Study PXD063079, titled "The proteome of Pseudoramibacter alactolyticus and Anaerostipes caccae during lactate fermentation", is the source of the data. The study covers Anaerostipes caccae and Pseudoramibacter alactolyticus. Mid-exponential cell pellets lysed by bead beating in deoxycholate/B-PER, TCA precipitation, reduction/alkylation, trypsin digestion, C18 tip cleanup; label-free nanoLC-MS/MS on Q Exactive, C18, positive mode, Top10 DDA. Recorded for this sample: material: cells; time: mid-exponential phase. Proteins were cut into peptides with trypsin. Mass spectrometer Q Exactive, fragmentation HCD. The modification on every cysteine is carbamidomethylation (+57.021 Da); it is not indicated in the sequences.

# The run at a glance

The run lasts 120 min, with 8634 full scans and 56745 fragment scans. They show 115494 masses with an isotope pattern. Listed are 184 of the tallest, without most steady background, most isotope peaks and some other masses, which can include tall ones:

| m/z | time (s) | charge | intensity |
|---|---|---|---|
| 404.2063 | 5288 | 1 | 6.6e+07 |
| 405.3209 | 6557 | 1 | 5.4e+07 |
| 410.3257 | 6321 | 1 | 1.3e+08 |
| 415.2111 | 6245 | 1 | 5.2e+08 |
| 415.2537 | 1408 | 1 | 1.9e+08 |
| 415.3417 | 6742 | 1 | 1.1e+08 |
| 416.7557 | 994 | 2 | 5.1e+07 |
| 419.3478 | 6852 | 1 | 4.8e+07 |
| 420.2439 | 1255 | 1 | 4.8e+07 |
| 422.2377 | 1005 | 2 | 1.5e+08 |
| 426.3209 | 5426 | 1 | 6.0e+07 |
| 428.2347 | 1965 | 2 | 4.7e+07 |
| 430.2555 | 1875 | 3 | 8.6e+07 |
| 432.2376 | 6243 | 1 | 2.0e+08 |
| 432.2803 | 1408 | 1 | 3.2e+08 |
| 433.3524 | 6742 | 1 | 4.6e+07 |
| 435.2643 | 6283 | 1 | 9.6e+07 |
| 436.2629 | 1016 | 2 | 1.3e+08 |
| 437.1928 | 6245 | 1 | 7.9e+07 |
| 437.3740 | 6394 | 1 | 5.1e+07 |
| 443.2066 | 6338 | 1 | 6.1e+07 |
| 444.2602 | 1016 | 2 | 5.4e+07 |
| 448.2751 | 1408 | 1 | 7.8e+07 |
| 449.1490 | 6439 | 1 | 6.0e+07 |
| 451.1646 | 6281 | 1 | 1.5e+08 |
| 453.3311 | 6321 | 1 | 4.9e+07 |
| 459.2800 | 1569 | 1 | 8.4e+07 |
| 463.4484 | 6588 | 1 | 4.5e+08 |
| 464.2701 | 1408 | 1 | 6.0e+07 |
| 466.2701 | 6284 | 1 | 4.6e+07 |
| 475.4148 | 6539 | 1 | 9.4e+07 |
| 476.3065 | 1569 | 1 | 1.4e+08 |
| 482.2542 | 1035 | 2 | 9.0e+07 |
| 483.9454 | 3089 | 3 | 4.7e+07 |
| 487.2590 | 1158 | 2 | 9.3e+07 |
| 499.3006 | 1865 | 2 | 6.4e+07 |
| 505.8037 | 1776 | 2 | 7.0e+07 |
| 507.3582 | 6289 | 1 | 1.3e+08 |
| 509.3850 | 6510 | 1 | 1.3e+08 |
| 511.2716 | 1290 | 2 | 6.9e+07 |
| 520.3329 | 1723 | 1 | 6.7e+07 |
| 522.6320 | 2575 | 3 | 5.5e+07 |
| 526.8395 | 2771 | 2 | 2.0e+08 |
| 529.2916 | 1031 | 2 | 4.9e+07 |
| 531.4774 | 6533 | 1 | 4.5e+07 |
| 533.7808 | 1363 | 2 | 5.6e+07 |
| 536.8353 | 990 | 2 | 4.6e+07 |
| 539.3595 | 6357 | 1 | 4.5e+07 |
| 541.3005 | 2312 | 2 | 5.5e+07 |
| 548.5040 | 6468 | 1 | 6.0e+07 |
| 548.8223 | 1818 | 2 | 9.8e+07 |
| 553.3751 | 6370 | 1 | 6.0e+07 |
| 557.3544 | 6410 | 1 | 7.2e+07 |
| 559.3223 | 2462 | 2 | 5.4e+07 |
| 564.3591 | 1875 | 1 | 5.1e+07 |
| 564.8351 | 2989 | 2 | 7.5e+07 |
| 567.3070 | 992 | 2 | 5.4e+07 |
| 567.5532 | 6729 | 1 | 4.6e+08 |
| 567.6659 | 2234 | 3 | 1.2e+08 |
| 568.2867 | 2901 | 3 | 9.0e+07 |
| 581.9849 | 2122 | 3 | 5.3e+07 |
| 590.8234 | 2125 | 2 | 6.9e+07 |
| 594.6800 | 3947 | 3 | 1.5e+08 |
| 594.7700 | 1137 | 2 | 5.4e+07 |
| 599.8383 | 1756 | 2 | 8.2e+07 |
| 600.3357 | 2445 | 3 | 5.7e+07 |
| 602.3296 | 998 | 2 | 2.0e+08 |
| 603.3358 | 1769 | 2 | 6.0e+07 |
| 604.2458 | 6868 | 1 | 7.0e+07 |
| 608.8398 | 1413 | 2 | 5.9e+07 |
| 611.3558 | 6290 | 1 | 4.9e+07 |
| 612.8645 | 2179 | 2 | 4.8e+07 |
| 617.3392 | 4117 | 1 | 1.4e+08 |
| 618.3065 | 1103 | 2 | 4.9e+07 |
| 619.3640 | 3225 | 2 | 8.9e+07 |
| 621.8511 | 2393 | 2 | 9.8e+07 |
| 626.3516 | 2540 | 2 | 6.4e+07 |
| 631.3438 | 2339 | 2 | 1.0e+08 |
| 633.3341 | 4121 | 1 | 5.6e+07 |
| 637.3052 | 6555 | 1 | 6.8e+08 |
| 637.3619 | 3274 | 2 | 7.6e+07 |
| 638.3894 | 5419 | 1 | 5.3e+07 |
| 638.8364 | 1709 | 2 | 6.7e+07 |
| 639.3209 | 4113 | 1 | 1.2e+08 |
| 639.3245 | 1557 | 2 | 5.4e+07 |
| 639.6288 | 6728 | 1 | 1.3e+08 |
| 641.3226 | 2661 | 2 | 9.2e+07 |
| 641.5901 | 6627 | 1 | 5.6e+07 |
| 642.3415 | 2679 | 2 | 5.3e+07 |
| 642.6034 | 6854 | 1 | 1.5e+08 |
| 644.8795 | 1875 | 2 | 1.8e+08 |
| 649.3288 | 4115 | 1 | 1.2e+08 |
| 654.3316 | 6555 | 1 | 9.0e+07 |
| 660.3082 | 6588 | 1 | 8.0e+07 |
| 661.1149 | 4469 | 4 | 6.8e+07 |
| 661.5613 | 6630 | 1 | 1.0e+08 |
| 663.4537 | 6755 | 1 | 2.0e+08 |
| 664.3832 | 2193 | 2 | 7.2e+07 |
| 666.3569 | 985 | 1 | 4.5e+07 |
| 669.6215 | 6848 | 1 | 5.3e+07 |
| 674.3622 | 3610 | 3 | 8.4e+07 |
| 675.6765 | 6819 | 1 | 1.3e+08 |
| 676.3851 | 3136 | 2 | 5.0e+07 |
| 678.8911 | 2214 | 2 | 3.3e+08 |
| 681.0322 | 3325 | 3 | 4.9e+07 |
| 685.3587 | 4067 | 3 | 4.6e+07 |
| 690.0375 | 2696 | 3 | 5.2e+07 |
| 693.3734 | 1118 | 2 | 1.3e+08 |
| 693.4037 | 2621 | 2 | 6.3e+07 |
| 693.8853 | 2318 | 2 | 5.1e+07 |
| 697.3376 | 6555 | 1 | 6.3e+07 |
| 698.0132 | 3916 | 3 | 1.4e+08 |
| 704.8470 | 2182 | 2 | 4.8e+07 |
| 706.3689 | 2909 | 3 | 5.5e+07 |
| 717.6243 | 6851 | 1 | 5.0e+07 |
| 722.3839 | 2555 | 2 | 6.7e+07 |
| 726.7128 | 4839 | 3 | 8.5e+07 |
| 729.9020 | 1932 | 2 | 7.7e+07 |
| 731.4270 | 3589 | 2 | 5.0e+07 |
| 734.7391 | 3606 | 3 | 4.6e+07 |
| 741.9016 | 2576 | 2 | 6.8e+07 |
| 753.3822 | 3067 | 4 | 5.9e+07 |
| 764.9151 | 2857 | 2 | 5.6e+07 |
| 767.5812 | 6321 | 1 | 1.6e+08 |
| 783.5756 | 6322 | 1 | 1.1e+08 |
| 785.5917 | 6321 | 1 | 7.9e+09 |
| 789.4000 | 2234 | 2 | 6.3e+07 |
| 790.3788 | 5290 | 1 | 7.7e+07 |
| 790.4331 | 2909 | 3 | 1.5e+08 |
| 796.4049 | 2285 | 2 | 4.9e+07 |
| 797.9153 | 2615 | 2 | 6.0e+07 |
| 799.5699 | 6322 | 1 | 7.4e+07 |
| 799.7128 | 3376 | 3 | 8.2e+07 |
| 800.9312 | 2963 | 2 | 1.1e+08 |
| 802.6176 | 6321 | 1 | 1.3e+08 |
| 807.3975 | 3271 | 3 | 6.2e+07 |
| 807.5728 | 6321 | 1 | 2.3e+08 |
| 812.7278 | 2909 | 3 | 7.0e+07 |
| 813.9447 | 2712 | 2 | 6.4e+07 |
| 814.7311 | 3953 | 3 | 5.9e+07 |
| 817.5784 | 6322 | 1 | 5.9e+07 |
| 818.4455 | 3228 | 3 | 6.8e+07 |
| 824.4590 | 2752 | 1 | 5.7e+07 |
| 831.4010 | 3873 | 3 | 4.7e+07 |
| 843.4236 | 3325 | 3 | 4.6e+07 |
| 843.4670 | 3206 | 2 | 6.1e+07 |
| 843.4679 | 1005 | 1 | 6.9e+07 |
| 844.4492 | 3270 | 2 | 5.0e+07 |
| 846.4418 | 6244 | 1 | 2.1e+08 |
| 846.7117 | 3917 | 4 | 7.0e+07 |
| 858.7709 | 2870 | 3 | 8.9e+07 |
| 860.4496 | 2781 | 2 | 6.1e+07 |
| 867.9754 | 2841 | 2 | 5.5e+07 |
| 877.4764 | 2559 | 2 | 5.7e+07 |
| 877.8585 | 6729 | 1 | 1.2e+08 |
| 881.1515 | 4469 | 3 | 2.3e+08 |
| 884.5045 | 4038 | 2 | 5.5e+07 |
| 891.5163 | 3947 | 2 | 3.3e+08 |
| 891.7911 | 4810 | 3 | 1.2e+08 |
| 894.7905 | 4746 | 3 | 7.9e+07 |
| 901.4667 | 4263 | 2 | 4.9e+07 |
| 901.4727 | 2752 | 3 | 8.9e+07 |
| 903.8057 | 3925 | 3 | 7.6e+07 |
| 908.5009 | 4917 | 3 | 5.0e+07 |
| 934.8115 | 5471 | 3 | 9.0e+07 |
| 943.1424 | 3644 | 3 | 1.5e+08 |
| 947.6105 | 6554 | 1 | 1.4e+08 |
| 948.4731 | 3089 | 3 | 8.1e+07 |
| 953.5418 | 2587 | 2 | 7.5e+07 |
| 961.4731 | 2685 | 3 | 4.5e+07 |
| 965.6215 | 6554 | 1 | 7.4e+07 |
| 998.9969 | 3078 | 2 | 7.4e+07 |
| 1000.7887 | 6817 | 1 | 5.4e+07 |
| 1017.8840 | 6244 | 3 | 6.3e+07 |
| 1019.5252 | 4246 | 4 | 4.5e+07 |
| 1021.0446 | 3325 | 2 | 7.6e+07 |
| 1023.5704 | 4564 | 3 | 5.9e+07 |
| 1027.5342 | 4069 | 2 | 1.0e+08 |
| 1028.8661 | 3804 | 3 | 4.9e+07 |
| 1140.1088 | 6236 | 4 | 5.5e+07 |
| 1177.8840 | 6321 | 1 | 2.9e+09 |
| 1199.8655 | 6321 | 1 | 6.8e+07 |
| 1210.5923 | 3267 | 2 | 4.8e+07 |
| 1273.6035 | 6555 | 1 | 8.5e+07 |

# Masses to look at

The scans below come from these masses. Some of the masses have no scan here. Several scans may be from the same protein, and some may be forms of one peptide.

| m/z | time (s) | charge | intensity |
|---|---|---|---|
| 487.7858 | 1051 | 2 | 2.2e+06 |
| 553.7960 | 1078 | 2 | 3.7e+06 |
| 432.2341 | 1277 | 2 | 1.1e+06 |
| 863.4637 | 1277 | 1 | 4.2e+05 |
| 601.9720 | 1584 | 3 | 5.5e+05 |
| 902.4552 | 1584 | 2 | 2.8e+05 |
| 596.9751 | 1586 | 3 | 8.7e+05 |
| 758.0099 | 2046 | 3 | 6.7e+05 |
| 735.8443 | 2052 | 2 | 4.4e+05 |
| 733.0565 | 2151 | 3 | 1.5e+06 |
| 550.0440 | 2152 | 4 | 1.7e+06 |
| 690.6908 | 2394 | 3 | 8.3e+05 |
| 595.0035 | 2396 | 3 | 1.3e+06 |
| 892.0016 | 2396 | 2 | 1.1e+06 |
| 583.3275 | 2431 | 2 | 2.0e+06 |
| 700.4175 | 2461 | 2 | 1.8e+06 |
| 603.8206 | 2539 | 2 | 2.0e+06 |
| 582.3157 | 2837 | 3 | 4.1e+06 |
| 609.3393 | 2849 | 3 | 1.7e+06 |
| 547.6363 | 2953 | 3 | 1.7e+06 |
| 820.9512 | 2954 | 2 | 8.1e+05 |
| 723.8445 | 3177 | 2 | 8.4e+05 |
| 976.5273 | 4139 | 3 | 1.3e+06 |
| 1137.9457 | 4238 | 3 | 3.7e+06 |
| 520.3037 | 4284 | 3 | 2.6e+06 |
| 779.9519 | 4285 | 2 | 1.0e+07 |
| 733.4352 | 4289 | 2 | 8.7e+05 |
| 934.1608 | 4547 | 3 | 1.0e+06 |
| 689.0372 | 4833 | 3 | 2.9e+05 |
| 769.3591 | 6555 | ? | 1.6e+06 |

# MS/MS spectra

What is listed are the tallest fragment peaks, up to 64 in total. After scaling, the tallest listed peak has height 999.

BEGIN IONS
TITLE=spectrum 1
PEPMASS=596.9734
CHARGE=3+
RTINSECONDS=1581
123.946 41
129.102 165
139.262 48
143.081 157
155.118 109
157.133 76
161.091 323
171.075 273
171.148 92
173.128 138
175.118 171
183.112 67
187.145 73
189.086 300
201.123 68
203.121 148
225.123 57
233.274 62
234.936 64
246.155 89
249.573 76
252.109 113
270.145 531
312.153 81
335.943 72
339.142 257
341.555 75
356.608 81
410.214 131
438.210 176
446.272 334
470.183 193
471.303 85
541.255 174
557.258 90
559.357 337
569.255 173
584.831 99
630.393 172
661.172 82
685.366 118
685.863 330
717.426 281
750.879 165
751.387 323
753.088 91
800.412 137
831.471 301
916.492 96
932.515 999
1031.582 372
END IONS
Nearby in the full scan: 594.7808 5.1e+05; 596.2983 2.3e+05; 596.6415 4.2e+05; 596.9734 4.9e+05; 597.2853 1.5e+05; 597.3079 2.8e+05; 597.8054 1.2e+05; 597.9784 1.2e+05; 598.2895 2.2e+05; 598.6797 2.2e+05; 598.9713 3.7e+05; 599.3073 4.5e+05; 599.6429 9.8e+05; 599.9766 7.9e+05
Assignments: y1 at 175.118; y2 at 246.155; y4 at 446.272; y5 at 559.357; y6 at 630.393; y7 at 717.426; y8 at 831.471; y9 at 932.515; y10 at 1031.582; y11²⁺ at 584.831; y14²⁺ at 685.366; y15²⁺ at 750.879; y16²⁺ at 800.412; b2 at 189.086; b2-H2O at 171.075; b3-H2O at 270.145; a2 at 161.091; internal TV-CO at 173.128; internal TV-H2O at 183.112; internal TV at 201.123; internal GGH at 252.109; internal SGGH at 339.142; y14²⁺ iso1 at 685.863; y15²⁺ iso1 at 751.387
Top hit: STVMSGGHVTNSAISLAR as its M+1 isotope
Confidence: 0.99
Protein: Glycerol dehydrogenase (HMP0721_1095, E6MGG2)

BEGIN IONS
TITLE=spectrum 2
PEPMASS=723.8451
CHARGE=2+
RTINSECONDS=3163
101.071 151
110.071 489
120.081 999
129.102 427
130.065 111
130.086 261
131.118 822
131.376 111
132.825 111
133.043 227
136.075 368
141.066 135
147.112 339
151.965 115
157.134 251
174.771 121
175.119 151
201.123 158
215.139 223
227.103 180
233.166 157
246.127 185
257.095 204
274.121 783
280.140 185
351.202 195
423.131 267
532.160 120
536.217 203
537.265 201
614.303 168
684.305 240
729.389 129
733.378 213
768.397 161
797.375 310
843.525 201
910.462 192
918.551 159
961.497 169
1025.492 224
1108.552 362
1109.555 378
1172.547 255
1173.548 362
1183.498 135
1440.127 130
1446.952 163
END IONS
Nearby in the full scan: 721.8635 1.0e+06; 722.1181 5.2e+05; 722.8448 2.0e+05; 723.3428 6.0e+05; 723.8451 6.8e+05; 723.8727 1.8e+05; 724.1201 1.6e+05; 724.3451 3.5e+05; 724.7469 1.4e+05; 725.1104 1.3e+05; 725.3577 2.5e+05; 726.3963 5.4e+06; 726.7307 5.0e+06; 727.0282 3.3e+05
Assignments: y1 at 147.112; y3 at 351.202; y5 at 537.265; y6 at 684.305; y7 at 797.375; y8 at 910.462; y9 at 1025.492; y10 at 1172.547; b2 at 274.121; b4 at 536.217; y1-H2O at 129.102; y1-NH3 at 130.086; y9-CH4SO at 961.497; a2 at 246.127; internal CFD at 423.131; immonium F at 120.081; immonium C(cam) at 133.043; y10 iso1 at 1173.548
Top hit: LCFDILM[Oxidation]ADGFK as its M+1 isotope
Confidence: 0.99
Protein: Glycerol dehydrogenase (HMP0721_1095, E6MGG2)

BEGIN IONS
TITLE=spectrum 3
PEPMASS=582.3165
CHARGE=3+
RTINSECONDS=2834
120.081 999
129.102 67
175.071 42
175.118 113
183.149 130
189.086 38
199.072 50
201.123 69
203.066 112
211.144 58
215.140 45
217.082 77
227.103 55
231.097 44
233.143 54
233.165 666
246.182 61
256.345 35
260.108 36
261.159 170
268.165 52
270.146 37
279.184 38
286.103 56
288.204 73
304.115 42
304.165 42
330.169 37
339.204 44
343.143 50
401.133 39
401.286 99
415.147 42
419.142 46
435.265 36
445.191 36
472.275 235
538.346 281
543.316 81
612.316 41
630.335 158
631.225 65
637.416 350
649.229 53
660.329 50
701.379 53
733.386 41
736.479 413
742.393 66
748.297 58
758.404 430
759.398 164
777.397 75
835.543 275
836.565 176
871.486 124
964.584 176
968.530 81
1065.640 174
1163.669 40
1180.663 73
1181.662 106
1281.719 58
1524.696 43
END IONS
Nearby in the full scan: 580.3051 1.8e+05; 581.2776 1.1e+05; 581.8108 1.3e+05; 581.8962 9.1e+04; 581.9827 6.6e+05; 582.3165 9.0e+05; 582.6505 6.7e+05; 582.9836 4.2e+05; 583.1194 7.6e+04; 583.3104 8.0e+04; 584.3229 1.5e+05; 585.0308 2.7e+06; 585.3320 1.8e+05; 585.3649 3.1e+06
Assignments: y1 at 175.118; y2 at 288.204; y3 at 401.286; y4 at 538.346; y5 at 637.416; y6 at 736.479; y7 at 835.543; y8 at 964.584; y9 at 1065.640; y10 at 1180.663; y11 at 1281.719; y13²⁺ at 742.393; b2 at 261.159; y13-H2O²⁺ at 733.386; a2 at 233.165; internal SD-CO at 175.071; internal DT-CO at 189.086; internal DT-H2O at 199.072; internal LS at 201.123; internal SD at 203.066; internal DT at 217.082; internal TE at 231.097; internal SDT-H2O at 286.103; internal SDT at 304.115; internal SDTD at 419.142; internal DTEV at 445.191; immonium F at 120.081; y10 iso1 at 1181.662
Top hit: FLSDTDTEVVVHLIR as its M+1 isotope
Confidence: 0.99
Protein: Glutamine--fructose-6-phosphate aminotransferase [isomerizing] (glmS, E6MEZ2)

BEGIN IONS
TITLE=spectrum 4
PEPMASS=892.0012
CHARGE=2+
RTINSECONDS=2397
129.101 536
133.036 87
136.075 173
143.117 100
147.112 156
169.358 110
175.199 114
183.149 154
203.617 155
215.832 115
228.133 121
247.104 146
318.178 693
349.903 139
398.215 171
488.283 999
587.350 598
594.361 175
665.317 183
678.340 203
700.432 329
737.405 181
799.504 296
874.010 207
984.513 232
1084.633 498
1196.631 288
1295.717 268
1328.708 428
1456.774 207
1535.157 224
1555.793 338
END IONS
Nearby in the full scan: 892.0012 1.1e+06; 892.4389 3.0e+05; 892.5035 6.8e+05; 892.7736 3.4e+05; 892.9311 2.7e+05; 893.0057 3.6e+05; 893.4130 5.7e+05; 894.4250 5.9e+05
Assignments: y1 at 147.112; y4 at 318.178; y6 at 488.283; y7 at 587.350; y8 at 700.432; y9 at 799.504; y12 at 1084.633; y14 at 1328.708; y15 at 1456.774; b9 at 984.513; b11 at 1196.631; b12 at 1295.717; y1-H2O at 129.101; internal VQ at 228.133
Top hit: KVVQDEGLDVIVGIGGGK
Confidence: 0.99
Protein: Glycerol dehydrogenase (HMP0721_1095, E6MGG2)

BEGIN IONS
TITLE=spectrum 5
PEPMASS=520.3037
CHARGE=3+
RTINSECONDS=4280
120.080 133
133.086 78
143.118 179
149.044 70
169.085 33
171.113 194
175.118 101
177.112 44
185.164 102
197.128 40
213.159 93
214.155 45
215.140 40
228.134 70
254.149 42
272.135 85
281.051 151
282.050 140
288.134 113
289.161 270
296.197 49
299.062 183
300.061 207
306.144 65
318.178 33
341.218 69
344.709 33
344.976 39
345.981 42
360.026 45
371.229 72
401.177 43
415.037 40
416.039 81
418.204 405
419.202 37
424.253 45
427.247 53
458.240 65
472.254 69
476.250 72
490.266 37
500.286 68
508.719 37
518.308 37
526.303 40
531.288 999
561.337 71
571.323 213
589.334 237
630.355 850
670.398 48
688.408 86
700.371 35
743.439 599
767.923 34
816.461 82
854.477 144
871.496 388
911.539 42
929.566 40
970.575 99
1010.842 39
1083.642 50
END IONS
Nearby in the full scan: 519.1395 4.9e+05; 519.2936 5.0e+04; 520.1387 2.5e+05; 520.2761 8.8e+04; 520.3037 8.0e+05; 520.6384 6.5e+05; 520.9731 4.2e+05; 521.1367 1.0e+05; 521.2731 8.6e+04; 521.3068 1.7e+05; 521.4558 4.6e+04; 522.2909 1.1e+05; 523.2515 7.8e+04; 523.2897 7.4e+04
Assignments: y1 at 175.118; y2 at 289.161; y3 at 418.204; y4 at 531.288; y5 at 630.355; y6 at 743.439; y7 at 871.496; y8 at 970.575; y9 at 1083.642; b2 at 171.113; b3 at 318.178; b5 at 476.250; b6 at 589.334; b7 at 688.408; b8 at 816.461; y2-NH3 at 272.135; y3-NH3 at 401.177; y7-NH3 at 854.477; y7-H2O²⁺ at 427.247; b5-H2O at 458.240; b6-H2O at 571.323; b9-H2O at 911.539; a2 at 143.118; a6 at 561.337; internal LV-CO at 185.164; internal TL-H2O at 197.128; internal LV at 213.159; internal TL at 215.140; internal VQ at 228.134; internal FGT-H2O at 288.134; internal FGT at 306.144; internal LVQ at 341.218; internal GTLV at 371.229; immonium F at 120.080
Top hit: VAFGTLVQLVLENR
Confidence: 0.99
Protein: Glycerol dehydrogenase (HMP0721_1095, E6MGG2)

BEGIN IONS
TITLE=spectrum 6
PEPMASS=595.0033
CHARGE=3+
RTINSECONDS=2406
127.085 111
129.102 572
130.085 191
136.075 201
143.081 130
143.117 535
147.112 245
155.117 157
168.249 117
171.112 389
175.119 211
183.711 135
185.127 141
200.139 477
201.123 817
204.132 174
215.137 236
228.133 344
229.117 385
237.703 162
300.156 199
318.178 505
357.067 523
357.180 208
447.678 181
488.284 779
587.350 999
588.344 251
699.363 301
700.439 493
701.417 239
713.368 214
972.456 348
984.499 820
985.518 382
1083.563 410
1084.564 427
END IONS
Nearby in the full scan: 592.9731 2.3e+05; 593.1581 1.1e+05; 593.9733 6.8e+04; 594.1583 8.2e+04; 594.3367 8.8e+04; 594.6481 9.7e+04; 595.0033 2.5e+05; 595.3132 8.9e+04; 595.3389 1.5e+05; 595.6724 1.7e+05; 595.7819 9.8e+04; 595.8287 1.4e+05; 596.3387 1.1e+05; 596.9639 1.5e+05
Same neutral mass as scan 4, in a different charge state and at about the same time. The peaks in common include that scan's b9, y1, y4, y6, y7 and y8.
Assignments: y1 at 147.112; y2 at 204.132; y4 at 318.178; y6 at 488.284; y7 at 587.350; y8 at 700.439; b6 at 699.363; b9 at 984.499; b10 at 1083.563; y1-H2O at 129.102; y1-NH3 at 130.085; b3-H2O²⁺ at 155.117; internal GIG at 228.133; internal EGL at 300.156; b10 iso1 at 1084.564
Top hit: KVVQDEGLDVIVGIGGGK
Confidence: 0.90
Protein: Glycerol dehydrogenase (HMP0721_1095, E6MGG2)

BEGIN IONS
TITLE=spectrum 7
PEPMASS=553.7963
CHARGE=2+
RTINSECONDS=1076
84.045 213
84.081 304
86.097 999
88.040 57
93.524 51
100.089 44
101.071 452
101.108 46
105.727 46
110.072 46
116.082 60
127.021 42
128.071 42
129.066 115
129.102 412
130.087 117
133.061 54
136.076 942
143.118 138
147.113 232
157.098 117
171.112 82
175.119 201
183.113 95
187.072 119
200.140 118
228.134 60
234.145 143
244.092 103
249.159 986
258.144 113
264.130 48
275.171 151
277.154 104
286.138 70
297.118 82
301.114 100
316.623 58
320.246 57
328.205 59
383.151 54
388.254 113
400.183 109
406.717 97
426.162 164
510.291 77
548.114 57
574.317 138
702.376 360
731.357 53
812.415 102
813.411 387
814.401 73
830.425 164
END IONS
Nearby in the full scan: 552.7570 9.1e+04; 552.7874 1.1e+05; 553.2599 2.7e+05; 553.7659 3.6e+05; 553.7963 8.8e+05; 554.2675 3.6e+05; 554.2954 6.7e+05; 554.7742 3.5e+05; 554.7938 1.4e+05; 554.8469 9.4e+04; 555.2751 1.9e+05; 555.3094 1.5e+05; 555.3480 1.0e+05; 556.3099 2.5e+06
Assignments: y1 at 147.113; y2 at 275.171; y3 at 388.254; y5 at 574.317; y7 at 702.376; b2 at 277.154; y1-H2O at 129.102; y1-NH3 at 130.087; y2-NH3 at 258.144; y8-NH3 at 813.411; y8-H2O²⁺ at 406.717; b8-H2O at 814.401; a2 at 249.159; internal GA at 129.066; internal GE at 187.072; immonium E-H2O at 84.045; immonium K-NH3 at 84.081; immonium L/I at 86.097; immonium Q at 101.071; immonium K at 101.108; immonium Y at 136.076
Top hit: YIQGAGELQK
Confidence: 0.99
Protein: Glycerol dehydrogenase (HMP0721_1095, E6MGG2)

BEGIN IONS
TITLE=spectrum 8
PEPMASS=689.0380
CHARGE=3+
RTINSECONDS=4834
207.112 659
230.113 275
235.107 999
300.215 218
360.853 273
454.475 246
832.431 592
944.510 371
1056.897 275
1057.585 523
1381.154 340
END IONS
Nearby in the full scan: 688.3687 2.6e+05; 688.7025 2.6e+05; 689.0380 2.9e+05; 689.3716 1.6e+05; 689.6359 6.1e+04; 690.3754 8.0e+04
Assignments: y8 at 944.510; y9 at 1057.585; b2 at 235.107; a2 at 207.112; internal TQ at 230.113
Top hit: AYVTQVACILLFAMHLGR as its M+2 isotope
Confidence: 0.60
Other contenders: something else (0.40)
Protein: Glutamine--fructose-6-phosphate aminotransferase [isomerizing] (glmS, E6MEZ2), if the peptide is right

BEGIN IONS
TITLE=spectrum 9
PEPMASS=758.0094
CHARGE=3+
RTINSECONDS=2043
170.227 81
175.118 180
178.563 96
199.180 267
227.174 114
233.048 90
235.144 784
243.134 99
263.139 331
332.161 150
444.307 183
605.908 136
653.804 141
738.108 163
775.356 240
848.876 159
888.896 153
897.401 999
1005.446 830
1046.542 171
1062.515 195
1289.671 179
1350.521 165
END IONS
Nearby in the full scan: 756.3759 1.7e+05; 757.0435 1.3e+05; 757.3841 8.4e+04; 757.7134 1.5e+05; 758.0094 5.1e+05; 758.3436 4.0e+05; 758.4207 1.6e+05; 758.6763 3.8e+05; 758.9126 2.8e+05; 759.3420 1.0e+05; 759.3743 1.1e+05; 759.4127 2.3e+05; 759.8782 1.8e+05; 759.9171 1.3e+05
Assignments: y1 at 175.118; y3 at 444.307; y10²⁺ at 653.804; y13²⁺ at 775.356; y14²⁺ at 848.876; y15²⁺ at 897.401; y17²⁺ at 1005.446; b2 at 263.139; y15-NH3²⁺ at 888.896; b3-H2O at 332.161; a2 at 235.144; internal EI at 243.134
Top hit: YVSEPFGGECCNAEIDRLR
Confidence: 0.90
Protein: Glycerol dehydrogenase (HMP0721_1095, E6MGG2)

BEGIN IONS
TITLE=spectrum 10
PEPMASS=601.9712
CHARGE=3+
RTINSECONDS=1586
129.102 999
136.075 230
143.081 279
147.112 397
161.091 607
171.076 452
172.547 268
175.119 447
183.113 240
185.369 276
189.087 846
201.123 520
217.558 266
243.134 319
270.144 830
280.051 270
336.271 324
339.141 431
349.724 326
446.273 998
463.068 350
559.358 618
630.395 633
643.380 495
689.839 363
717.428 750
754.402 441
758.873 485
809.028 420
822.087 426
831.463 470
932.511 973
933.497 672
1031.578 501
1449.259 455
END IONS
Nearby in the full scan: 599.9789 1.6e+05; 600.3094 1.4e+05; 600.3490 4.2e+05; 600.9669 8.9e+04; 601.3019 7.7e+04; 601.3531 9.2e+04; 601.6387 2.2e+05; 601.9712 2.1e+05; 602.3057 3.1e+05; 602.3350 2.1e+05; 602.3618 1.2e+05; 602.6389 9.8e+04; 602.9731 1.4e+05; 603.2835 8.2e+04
Assignments: y1 at 175.119; y4 at 446.273; y5 at 559.358; y6 at 630.395; y7 at 717.428; y8 at 831.463; y9 at 932.511; y10 at 1031.578; y15²⁺ at 758.873; b2 at 189.087; b2-H2O at 171.076; b3-H2O at 270.144; a2 at 161.091; internal TV-H2O at 183.113; internal TV at 201.123; internal SGGH at 339.141
Top hit: STVM[Oxidation]SGGHVTNSAISLAR
Confidence: 0.99
Protein: Glycerol dehydrogenase (HMP0721_1095, E6MGG2)

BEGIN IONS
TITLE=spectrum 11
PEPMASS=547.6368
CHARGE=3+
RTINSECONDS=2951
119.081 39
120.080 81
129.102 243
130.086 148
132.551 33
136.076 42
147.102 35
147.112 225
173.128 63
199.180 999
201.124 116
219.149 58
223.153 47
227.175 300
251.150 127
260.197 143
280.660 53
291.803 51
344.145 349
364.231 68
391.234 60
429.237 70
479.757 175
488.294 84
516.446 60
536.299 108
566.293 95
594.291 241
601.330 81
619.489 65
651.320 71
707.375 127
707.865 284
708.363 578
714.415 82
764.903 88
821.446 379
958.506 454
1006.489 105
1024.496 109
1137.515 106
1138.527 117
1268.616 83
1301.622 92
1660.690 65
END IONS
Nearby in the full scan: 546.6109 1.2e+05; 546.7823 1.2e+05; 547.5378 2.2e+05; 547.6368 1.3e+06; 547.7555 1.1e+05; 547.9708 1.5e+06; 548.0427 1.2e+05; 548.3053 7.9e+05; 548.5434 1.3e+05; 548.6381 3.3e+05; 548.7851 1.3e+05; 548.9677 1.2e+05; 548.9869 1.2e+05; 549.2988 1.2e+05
Assignments: y1 at 147.112; y2 at 260.197; y3 at 391.234; y6 at 708.363; y7 at 821.446; y8 at 958.506; y8²⁺ at 479.757; y9²⁺ at 536.299; y11 at 1301.622; y11²⁺ at 651.320; y12²⁺ at 707.865; b2 at 227.175; y1-H2O at 129.102; y1-NH3 at 130.086; a2 at 199.180; internal IH-CO at 223.153; internal IH at 251.150; internal LDD at 344.145
Top hit: IILDDIHLTESMLK
Confidence: 0.99
Protein: Glutamine--fructose-6-phosphate aminotransferase [isomerizing] (glmS, E6MEZ2)

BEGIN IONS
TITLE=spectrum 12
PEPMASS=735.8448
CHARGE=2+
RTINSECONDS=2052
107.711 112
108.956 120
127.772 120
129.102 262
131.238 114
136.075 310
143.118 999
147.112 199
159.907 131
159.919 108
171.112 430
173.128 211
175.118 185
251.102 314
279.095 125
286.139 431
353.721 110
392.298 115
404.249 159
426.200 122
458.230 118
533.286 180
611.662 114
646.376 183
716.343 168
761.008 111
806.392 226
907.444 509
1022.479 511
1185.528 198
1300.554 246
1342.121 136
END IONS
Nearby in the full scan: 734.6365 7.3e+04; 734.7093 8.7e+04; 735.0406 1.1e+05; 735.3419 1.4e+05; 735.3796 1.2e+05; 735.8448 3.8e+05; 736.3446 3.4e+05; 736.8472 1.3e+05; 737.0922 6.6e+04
Assignments: y1 at 147.112; y4 at 404.249; y5 at 533.286; y6 at 646.376; y7 at 806.392; y8 at 907.444; y9 at 1022.479; y10 at 1185.528; y11 at 1300.554; b2 at 171.112; b3 at 286.139; y1-H2O at 129.102; a2 at 143.118; internal DY-CO at 251.102; internal DY at 279.095; immonium Y at 136.075
Top hit: GLDYDTCLEGSLK
Confidence: 0.99
Protein: Glutamine--fructose-6-phosphate aminotransferase [isomerizing] (glmS, E6MEZ2)

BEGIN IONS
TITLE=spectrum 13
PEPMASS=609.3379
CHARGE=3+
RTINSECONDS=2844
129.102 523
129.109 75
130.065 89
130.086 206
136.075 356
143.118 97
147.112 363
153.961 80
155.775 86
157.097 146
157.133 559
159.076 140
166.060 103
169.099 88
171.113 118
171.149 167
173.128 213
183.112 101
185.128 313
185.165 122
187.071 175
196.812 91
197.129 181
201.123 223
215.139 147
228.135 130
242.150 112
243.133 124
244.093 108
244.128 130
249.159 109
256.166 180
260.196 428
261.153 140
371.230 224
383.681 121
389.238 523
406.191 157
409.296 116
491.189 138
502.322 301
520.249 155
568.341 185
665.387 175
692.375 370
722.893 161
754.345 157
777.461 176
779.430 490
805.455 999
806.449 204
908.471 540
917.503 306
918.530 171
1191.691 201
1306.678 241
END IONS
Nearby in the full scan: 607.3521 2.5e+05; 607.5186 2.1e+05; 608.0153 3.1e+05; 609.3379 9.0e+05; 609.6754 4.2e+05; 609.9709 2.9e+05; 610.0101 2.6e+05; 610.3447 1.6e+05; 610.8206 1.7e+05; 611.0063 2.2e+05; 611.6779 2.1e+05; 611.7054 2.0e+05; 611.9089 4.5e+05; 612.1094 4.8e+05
Assignments: y1 at 147.112; y2 at 260.196; y3 at 389.238; y4 at 502.322; y5 at 665.387; y6 at 779.430; y7 at 908.471; y11 at 1306.678; b2 at 185.128; b7 at 692.375; b8 at 805.455; b9 at 918.530; y1-H2O at 129.102; y1-NH3 at 130.086; y3-H2O at 371.230; a2 at 157.133; a8 at 777.461; internal AV-CO at 143.118; internal AV at 171.113; internal IE-CO at 215.139; internal IE at 243.133; internal EN at 244.093; immonium Y at 136.075
Top hit: IAVVHN[Deamidated]GIIENYIELK
Confidence: 0.95
Protein: Glutamine--fructose-6-phosphate aminotransferase [isomerizing] (glmS, E6MEZ2)

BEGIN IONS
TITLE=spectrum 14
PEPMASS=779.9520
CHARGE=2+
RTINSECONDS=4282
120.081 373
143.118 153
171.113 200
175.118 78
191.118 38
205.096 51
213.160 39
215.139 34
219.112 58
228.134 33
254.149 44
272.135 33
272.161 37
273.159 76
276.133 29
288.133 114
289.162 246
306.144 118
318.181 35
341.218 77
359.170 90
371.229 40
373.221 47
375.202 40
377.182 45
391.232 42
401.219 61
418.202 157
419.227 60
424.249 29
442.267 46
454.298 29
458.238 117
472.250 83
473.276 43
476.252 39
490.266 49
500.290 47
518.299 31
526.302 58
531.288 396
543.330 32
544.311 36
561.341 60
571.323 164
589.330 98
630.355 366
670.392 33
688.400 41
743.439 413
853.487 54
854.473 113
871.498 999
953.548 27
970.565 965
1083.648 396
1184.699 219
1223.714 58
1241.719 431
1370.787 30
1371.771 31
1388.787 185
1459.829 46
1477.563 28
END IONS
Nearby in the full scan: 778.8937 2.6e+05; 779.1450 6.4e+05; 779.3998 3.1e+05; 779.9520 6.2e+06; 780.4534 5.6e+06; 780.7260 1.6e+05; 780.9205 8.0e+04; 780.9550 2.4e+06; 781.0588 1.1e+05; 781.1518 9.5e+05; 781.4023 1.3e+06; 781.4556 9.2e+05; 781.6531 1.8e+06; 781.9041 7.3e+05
The same neutral mass as scan 5, at another charge and at about the same time. Recurring here: scan 5's y2, y3, y4, y5, y6, y7, y8 and y9.
Assignments: y1 at 175.118; y2 at 289.162; y3 at 418.202; y4 at 531.288; y5 at 630.355; y6 at 743.439; y7 at 871.498; y8 at 970.565; y9 at 1083.648; y10 at 1184.699; y11 at 1241.719; y12 at 1388.787; y13 at 1459.829; b2 at 171.113; b3 at 318.181; b4 at 375.202; b5 at 476.252; b6 at 589.330; b7 at 688.400; y2-NH3 at 272.135; y7-H2O at 853.487; y7-NH3 at 854.473; y8-NH3 at 953.548; y11-H2O at 1223.714; y12-H2O at 1370.787; y12-NH3 at 1371.771; b5-H2O at 458.238; b6-H2O at 571.323; b7-H2O at 670.392; a2 at 143.118; a6 at 561.341; internal AF-CO at 191.118; internal FG at 205.096; internal LV at 213.160; internal TL at 215.139; internal AF at 219.112; internal VQ at 228.134; internal GTL-H2O at 254.149; internal GTL at 272.161; internal AFG at 276.133; internal FGT-H2O at 288.133; internal FGT at 306.144; internal LVQ at 341.218; internal GTLV at 371.229; internal AFGT at 377.182; internal FGTL at 419.227; internal TLVQ at 442.267; internal LVQL at 454.298; immonium F at 120.081
Top hit: VAFGTLVQLVLENR
Confidence: 0.99
Protein: Glycerol dehydrogenase (HMP0721_1095, E6MGG2)

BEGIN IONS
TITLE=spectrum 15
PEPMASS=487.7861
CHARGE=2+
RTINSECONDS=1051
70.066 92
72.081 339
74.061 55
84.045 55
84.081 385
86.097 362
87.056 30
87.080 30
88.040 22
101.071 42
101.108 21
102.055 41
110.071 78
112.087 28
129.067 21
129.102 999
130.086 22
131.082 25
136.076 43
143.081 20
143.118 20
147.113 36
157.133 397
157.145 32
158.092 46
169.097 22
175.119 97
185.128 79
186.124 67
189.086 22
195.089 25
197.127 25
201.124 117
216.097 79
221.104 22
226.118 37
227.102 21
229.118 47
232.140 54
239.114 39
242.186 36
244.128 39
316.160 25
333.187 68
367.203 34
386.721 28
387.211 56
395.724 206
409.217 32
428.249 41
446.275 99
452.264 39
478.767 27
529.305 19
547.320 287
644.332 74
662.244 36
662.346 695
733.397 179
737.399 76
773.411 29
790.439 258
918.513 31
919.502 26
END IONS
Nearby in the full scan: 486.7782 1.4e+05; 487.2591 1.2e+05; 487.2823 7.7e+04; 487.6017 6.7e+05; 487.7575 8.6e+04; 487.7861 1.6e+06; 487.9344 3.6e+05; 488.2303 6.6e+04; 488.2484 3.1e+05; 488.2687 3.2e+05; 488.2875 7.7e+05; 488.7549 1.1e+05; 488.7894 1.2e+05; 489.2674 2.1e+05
Assignments: y1 at 175.119; y2 at 232.140; y3 at 333.187; y4 at 446.275; y5 at 547.320; y6 at 662.346; y7 at 790.439; y7²⁺ at 395.724; y8²⁺ at 452.264; b2 at 185.128; b4 at 428.249; y1-NH3 at 158.092; y3-NH3 at 316.160; y6-H2O at 644.332; y7-NH3 at 773.411; y7-H2O²⁺ at 386.721; y7-NH3²⁺ at 387.211; a2 at 157.133; internal LK at 242.186; internal KD at 244.128; immonium T at 74.061; immonium K-NH3 at 84.081; immonium L/I at 86.097; immonium D at 88.040; immonium K at 101.108; immonium R-NH3 at 112.087
Top hit: ALKDTLTGR
Confidence: 0.99
Protein: Glutamine--fructose-6-phosphate aminotransferase [isomerizing] (glmS, E6MEZ2)

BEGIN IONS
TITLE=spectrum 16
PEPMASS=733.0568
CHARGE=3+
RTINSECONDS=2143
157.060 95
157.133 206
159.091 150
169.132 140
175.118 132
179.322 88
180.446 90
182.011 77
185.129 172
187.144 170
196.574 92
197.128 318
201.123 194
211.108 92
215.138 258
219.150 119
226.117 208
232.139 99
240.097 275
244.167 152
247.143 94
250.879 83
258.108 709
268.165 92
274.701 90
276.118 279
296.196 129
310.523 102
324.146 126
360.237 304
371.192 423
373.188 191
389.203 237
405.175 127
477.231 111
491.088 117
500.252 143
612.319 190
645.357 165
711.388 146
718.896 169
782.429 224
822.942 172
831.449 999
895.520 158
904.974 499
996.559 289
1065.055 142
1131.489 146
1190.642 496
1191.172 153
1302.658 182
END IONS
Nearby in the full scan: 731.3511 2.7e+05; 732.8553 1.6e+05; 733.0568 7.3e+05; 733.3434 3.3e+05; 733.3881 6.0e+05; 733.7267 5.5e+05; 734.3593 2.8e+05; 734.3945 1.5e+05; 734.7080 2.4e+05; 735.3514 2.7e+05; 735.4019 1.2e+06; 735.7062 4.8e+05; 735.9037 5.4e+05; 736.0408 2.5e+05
Assignments: y3 at 360.237; y5 at 612.319; y6 at 711.388; y7 at 782.429; y8 at 895.520; y9 at 996.559; y11 at 1190.642; y12²⁺ at 645.357; y13²⁺ at 718.896; y15²⁺ at 831.449; y16²⁺ at 904.974; b3 at 276.118; b4 at 389.203; b12 at 1302.658; y15-NH3²⁺ at 822.942; b2-H2O at 157.060; b3-H2O at 258.108; b4-H2O at 371.192; internal IA-CO at 157.133; internal IA at 185.129; internal TI-CO at 187.144; internal TI-H2O at 197.128; internal TI at 215.138; internal FV-CO at 219.150; internal PQ at 226.117; internal FV at 247.143; internal FPQ at 373.188
Top hit: SSTIFPQFVGHTIAVHDGRK
Confidence: 0.99
Protein: Small ribosomal subunit protein uS19 (rpsS, E6MHM2)

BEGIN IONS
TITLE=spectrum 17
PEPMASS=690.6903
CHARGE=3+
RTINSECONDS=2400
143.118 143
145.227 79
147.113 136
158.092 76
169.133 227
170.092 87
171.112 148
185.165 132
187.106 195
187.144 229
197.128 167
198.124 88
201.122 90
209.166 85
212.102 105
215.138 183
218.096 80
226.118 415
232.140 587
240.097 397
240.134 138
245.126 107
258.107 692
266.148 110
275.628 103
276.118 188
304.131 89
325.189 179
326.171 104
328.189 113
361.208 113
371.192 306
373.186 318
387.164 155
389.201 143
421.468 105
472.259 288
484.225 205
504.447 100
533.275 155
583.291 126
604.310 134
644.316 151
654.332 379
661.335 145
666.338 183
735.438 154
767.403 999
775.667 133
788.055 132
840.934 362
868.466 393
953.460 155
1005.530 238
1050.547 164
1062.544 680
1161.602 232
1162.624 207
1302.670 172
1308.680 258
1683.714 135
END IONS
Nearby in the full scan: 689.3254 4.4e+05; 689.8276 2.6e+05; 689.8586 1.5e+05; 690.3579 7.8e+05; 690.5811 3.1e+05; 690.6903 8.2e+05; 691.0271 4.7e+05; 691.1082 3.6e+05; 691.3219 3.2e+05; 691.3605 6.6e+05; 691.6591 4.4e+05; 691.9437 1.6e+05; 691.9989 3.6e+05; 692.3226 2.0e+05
Assignments: y2 at 232.140; y4 at 484.225; y5 at 583.291; y6 at 654.332; y7 at 767.403; y8 at 868.466; y9 at 1005.530; y10 at 1062.544; y11 at 1161.602; y12 at 1308.680; y15²⁺ at 840.934; b3 at 276.118; b4 at 389.201; b12 at 1302.670; y1-NH3 at 158.092; b3-H2O at 258.107; b4-H2O at 371.192; a4 at 361.208; internal AV-CO at 143.118; internal AV at 171.112; internal TI-CO at 187.144; internal TI-H2O at 197.128; internal PQ-CO at 198.124; internal TI at 215.138; internal PQ at 226.118; internal FP at 245.126; internal FPQ at 373.186; internal PQFVGH at 666.338
Top hit: SSTIFPQFVGHTIAVHDGR as its M+1 isotope
Confidence: 0.99
Protein: Small ribosomal subunit protein uS19 (rpsS, E6MHM2)

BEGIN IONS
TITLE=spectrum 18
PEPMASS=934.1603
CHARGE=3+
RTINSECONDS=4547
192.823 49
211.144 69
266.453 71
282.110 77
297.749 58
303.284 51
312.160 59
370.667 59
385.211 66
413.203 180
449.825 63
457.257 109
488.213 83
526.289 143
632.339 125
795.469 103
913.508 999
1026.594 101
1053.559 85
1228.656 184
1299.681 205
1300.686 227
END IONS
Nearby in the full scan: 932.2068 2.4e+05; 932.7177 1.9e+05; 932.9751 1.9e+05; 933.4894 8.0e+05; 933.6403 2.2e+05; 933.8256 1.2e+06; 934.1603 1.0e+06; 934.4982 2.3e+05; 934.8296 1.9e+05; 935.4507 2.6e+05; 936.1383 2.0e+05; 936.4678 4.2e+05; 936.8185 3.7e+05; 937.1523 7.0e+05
Assignments: y5 at 632.339; y8 at 913.508; y8²⁺ at 457.257; y9 at 1026.594; y11 at 1228.656; y12 at 1299.681; b4 at 413.203; b5 at 526.289; b8 at 795.469; b3-H2O at 282.110; a4 at 385.211; internal PL at 211.144; y12 iso1 at 1300.686
Top hit: DSPLIVGLGSGENFIASDIPAILDQTR as its M+2 isotope
Confidence: 0.90
Protein: Glutamine--fructose-6-phosphate aminotransferase [isomerizing] (glmS, E6MEZ2)

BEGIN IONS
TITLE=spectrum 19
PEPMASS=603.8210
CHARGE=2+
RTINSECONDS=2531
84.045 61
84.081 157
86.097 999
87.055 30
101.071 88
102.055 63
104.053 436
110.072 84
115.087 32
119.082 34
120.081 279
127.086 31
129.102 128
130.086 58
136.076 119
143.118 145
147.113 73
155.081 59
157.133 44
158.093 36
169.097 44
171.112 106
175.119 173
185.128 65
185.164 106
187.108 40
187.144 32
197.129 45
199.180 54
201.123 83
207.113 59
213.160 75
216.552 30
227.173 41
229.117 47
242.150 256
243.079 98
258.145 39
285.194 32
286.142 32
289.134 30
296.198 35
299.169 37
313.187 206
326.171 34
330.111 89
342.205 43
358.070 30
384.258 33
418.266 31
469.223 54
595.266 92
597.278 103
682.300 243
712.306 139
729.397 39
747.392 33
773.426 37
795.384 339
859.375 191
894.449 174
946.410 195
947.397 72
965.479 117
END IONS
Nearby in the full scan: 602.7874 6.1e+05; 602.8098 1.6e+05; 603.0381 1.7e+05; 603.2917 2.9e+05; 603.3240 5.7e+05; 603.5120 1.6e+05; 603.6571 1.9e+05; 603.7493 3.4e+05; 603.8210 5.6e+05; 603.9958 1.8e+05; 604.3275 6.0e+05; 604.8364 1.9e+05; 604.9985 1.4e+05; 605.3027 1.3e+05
Assignments: y1 at 175.119; y5 at 595.266; y6 at 682.300; y7 at 795.384; y8 at 894.449; b3 at 242.150; b4 at 313.187; y1-NH3 at 158.093; y2-NH3 at 289.134; a2 at 101.071; a4 at 285.194; internal AV-CO at 143.118; internal AL-CO at 157.133; internal AV at 171.112; internal AL at 185.128; internal VL-CO at 185.164; internal LS at 201.123; internal VL at 213.160; internal LSG at 258.145; immonium L/I at 86.097; immonium M at 104.053
Top hit: GALAVLSGTMMR
Confidence: 0.99
Protein: Glycerol dehydrogenase (HMP0721_1095, E6MGG2)

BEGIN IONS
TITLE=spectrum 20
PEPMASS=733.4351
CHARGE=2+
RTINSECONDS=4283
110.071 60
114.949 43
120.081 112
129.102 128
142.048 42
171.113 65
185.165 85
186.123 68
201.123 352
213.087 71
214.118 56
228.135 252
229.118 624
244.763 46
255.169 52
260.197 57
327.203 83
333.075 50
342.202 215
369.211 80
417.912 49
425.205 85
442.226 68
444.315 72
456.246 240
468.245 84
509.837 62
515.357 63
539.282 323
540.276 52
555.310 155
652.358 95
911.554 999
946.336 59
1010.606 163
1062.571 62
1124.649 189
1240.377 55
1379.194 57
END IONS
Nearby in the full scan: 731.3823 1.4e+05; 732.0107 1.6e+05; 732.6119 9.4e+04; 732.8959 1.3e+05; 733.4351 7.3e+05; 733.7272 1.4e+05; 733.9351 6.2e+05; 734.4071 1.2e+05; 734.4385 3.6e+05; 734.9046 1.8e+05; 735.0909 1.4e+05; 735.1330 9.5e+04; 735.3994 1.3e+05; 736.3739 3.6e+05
Assignments: y2 at 260.197; y4 at 444.315; y5 at 515.357; y9 at 911.554; y10 at 1010.606; y11 at 1124.649; b2 at 229.118; b3 at 342.202; b4 at 456.246; b5 at 555.310; b6 at 652.358; y1-H2O at 129.102; a2 at 201.123; internal NV-CO at 186.123; internal PD at 213.087; internal NV at 214.118; internal LN at 228.135; internal LNV at 327.203; internal PDLAA at 468.245; internal PDLAAA at 539.282
Top hit: DLLNVPDLAAAILK
Confidence: 0.99
Protein: Glutamine--fructose-6-phosphate aminotransferase [isomerizing] (glmS, E6MEZ2)

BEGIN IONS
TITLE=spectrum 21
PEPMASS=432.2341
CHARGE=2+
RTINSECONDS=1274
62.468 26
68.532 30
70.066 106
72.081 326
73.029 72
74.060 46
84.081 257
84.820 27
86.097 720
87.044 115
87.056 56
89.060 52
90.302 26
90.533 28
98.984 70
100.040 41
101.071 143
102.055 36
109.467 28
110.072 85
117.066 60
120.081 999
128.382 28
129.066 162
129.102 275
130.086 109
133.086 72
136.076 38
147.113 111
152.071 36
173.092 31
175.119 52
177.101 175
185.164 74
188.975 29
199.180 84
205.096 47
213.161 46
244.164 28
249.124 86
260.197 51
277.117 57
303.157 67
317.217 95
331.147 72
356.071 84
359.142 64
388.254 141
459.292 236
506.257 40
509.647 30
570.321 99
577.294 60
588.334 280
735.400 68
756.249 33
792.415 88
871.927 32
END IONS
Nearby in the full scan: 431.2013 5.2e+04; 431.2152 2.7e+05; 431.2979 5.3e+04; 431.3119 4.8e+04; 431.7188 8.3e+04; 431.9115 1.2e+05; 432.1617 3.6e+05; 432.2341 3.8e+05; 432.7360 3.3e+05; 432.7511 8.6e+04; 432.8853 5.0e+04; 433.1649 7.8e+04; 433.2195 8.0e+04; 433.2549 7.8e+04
Assignments: y1 at 147.113; y2 at 260.197; y3 at 317.217; y4 at 388.254; y5 at 459.292; y6 at 588.334; y7 at 735.400; y8 at 792.415; b2 at 129.066; y1-H2O at 129.102; y1-NH3 at 130.086; y6-H2O at 570.321; a2 at 101.071; internal GF-CO at 177.101; internal GF at 205.096; internal FE-CO at 249.124; internal FE at 277.117; immonium K-NH3 at 84.081; immonium L/I at 86.097; immonium E at 102.055; immonium F at 120.081
Top hit: AGFEAAGLK
Confidence: 0.99
Protein: Glycerol dehydrogenase (HMP0721_1095, E6MGG2)

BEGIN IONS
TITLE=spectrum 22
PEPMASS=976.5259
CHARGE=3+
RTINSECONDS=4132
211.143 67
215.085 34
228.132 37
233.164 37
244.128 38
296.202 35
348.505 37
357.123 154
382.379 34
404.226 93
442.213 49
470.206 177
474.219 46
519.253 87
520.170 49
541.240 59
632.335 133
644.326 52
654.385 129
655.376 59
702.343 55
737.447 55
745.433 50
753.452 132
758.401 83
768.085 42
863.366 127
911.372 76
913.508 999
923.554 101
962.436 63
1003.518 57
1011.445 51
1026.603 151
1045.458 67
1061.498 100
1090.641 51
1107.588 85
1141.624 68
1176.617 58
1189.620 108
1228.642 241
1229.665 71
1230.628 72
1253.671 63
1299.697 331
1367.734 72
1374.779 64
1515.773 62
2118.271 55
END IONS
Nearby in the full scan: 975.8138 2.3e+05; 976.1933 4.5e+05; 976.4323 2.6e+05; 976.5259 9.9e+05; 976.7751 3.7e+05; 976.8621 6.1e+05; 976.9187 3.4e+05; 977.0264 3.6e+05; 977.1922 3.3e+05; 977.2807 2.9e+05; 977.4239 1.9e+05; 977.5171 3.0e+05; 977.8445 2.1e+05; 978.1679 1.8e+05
Assignments: y3 at 404.226; y4 at 519.253; y5 at 632.335; y6 at 745.433; y8 at 913.508; y9 at 1026.603; y10 at 1141.624; y11 at 1228.642; y12 at 1299.697; b2 at 244.128; b6 at 654.385; b7 at 753.452; b9 at 923.554; b13 at 1253.671; b14 at 1367.734; b12-NH3 at 1107.588; internal PL at 211.143
Top hit: KDSPLIVGLGSGENFIASDIPAILDQTR as its M+1 isotope
Confidence: 0.90
Other contenders: KDSPLIVGLGSGEN[Deamidated]FIASDIPAILDQTR (0.10)
The 1 Da shift has two readings: isotope or deamidation.
Protein: Glutamine--fructose-6-phosphate aminotransferase [isomerizing] (glmS, E6MEZ2)

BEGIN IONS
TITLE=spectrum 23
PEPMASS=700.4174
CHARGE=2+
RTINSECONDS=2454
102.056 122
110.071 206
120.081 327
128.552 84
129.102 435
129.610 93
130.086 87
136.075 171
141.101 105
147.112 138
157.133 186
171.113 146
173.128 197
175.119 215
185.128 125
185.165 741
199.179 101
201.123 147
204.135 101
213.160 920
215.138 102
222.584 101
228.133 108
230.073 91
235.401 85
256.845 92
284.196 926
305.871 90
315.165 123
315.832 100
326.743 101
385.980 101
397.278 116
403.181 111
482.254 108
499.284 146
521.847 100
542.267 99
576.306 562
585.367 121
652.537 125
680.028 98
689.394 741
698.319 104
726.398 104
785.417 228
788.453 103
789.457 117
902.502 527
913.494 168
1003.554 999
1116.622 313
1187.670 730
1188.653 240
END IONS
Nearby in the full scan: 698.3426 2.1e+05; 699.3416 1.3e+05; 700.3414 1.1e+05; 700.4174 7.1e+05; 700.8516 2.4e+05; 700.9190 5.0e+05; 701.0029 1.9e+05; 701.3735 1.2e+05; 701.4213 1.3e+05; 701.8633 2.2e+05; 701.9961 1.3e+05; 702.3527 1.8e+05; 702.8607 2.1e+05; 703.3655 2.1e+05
Assignments: y1 at 175.119; y6 at 576.306; y7 at 689.394; y8 at 788.453; y9 at 902.502; y10 at 1003.554; y11 at 1116.622; y12 at 1187.670; b2 at 213.160; b3 at 284.196; b4 at 397.278; a2 at 185.165; internal AI-CO at 157.133; internal VA at 171.113; internal AI at 185.128; internal IT at 215.138; internal TNV at 315.165
Top hit: IVAITNVIGSSVAR
Confidence: 0.99
Protein: Glutamine--fructose-6-phosphate aminotransferase [isomerizing] (glmS, E6MEZ2)

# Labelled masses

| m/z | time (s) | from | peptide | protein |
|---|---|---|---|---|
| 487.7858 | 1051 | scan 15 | ALKDTLTGR | glmS |
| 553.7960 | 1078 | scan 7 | YIQGAGELQK | Glycerol dehydrogenase (E6MGG2) |
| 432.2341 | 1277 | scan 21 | AGFEAAGLK | Glycerol dehydrogenase (E6MGG2) |
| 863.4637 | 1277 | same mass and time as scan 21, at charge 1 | AGFEAAGLK | Glycerol dehydrogenase (E6MGG2) |
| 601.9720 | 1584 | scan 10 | STVM[Oxidation]SGGHVTNSAISLAR | Glycerol dehydrogenase (E6MGG2) |
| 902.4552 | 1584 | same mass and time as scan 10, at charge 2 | STVM[Oxidation]SGGHVTNSAISLAR | Glycerol dehydrogenase (E6MGG2) |
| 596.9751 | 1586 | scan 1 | STVMSGGHVTNSAISLAR as its M+1 isotope | Glycerol dehydrogenase (E6MGG2) |
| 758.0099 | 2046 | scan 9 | YVSEPFGGECCNAEIDRLR | Glycerol dehydrogenase (E6MGG2) |
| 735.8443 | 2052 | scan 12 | GLDYDTCLEGSLK | glmS |
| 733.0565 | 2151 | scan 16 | SSTIFPQFVGHTIAVHDGRK | rpsS |
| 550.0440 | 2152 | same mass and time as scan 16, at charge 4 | SSTIFPQFVGHTIAVHDGRK | rpsS |
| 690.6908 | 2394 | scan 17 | SSTIFPQFVGHTIAVHDGR as its M+1 isotope | rpsS |
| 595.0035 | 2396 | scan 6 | KVVQDEGLDVIVGIGGGK | Glycerol dehydrogenase (E6MGG2) |
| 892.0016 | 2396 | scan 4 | KVVQDEGLDVIVGIGGGK | Glycerol dehydrogenase (E6MGG2) |
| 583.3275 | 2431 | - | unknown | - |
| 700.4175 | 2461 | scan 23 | IVAITNVIGSSVAR | glmS |
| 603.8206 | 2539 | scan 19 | GALAVLSGTMMR | Glycerol dehydrogenase (E6MGG2) |
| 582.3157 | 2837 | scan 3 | FLSDTDTEVVVHLIR as its M+1 isotope | glmS |
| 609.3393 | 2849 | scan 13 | IAVVHN[Deamidated]GIIENYIELK | glmS |
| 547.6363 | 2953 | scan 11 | IILDDIHLTESMLK | glmS |
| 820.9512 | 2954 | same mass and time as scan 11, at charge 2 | IILDDIHLTESMLK | glmS |
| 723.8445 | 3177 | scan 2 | LCFDILM[Oxidation]ADGFK as its M+1 isotope | Glycerol dehydrogenase (E6MGG2) |
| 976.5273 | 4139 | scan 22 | KDSPLIVGLGSGENFIASDIPAILDQTR as its M+1 isotope | glmS |
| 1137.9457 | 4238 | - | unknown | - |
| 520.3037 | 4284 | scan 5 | VAFGTLVQLVLENR | Glycerol dehydrogenase (E6MGG2) |
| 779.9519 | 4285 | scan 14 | VAFGTLVQLVLENR | Glycerol dehydrogenase (E6MGG2) |
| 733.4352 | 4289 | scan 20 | DLLNVPDLAAAILK | glmS |
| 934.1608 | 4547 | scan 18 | DSPLIVGLGSGENFIASDIPAILDQTR as its M+2 isotope | glmS |
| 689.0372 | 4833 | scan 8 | AYVTQVACILLFAMHLGR as its M+2 isotope (uncertain) | glmS, if the peptide is right |
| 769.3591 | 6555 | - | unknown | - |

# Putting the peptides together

- Scans 1, 2, 4, 5, 6, 7, 9, 10, 14, 19 and 21: 8 peptides of Glycerol dehydrogenase (HMP0721_1095, E6MGG2). These scans cover residues 11-20, 31-42, 50-95, 187-216 and 275-288 of its 366 residues.
- Scans 3, 11, 12, 13, 15, 18, 20, 22 and 23: 9 peptides of Glutamine--fructose-6-phosphate aminotransferase [isomerizing] (glmS, E6MEZ2). These scans cover residues 95-110, 120-134, 174-201, 262-270, 276-289, 368-381, 435-448 and 472-484 of its 607 residues. Scan 8 may belong here too.
- Scans 16 and 17: 2 peptides of Small ribosomal subunit protein uS19 (rpsS, E6MHM2). These scans cover residues 37-56 of its 92 residues.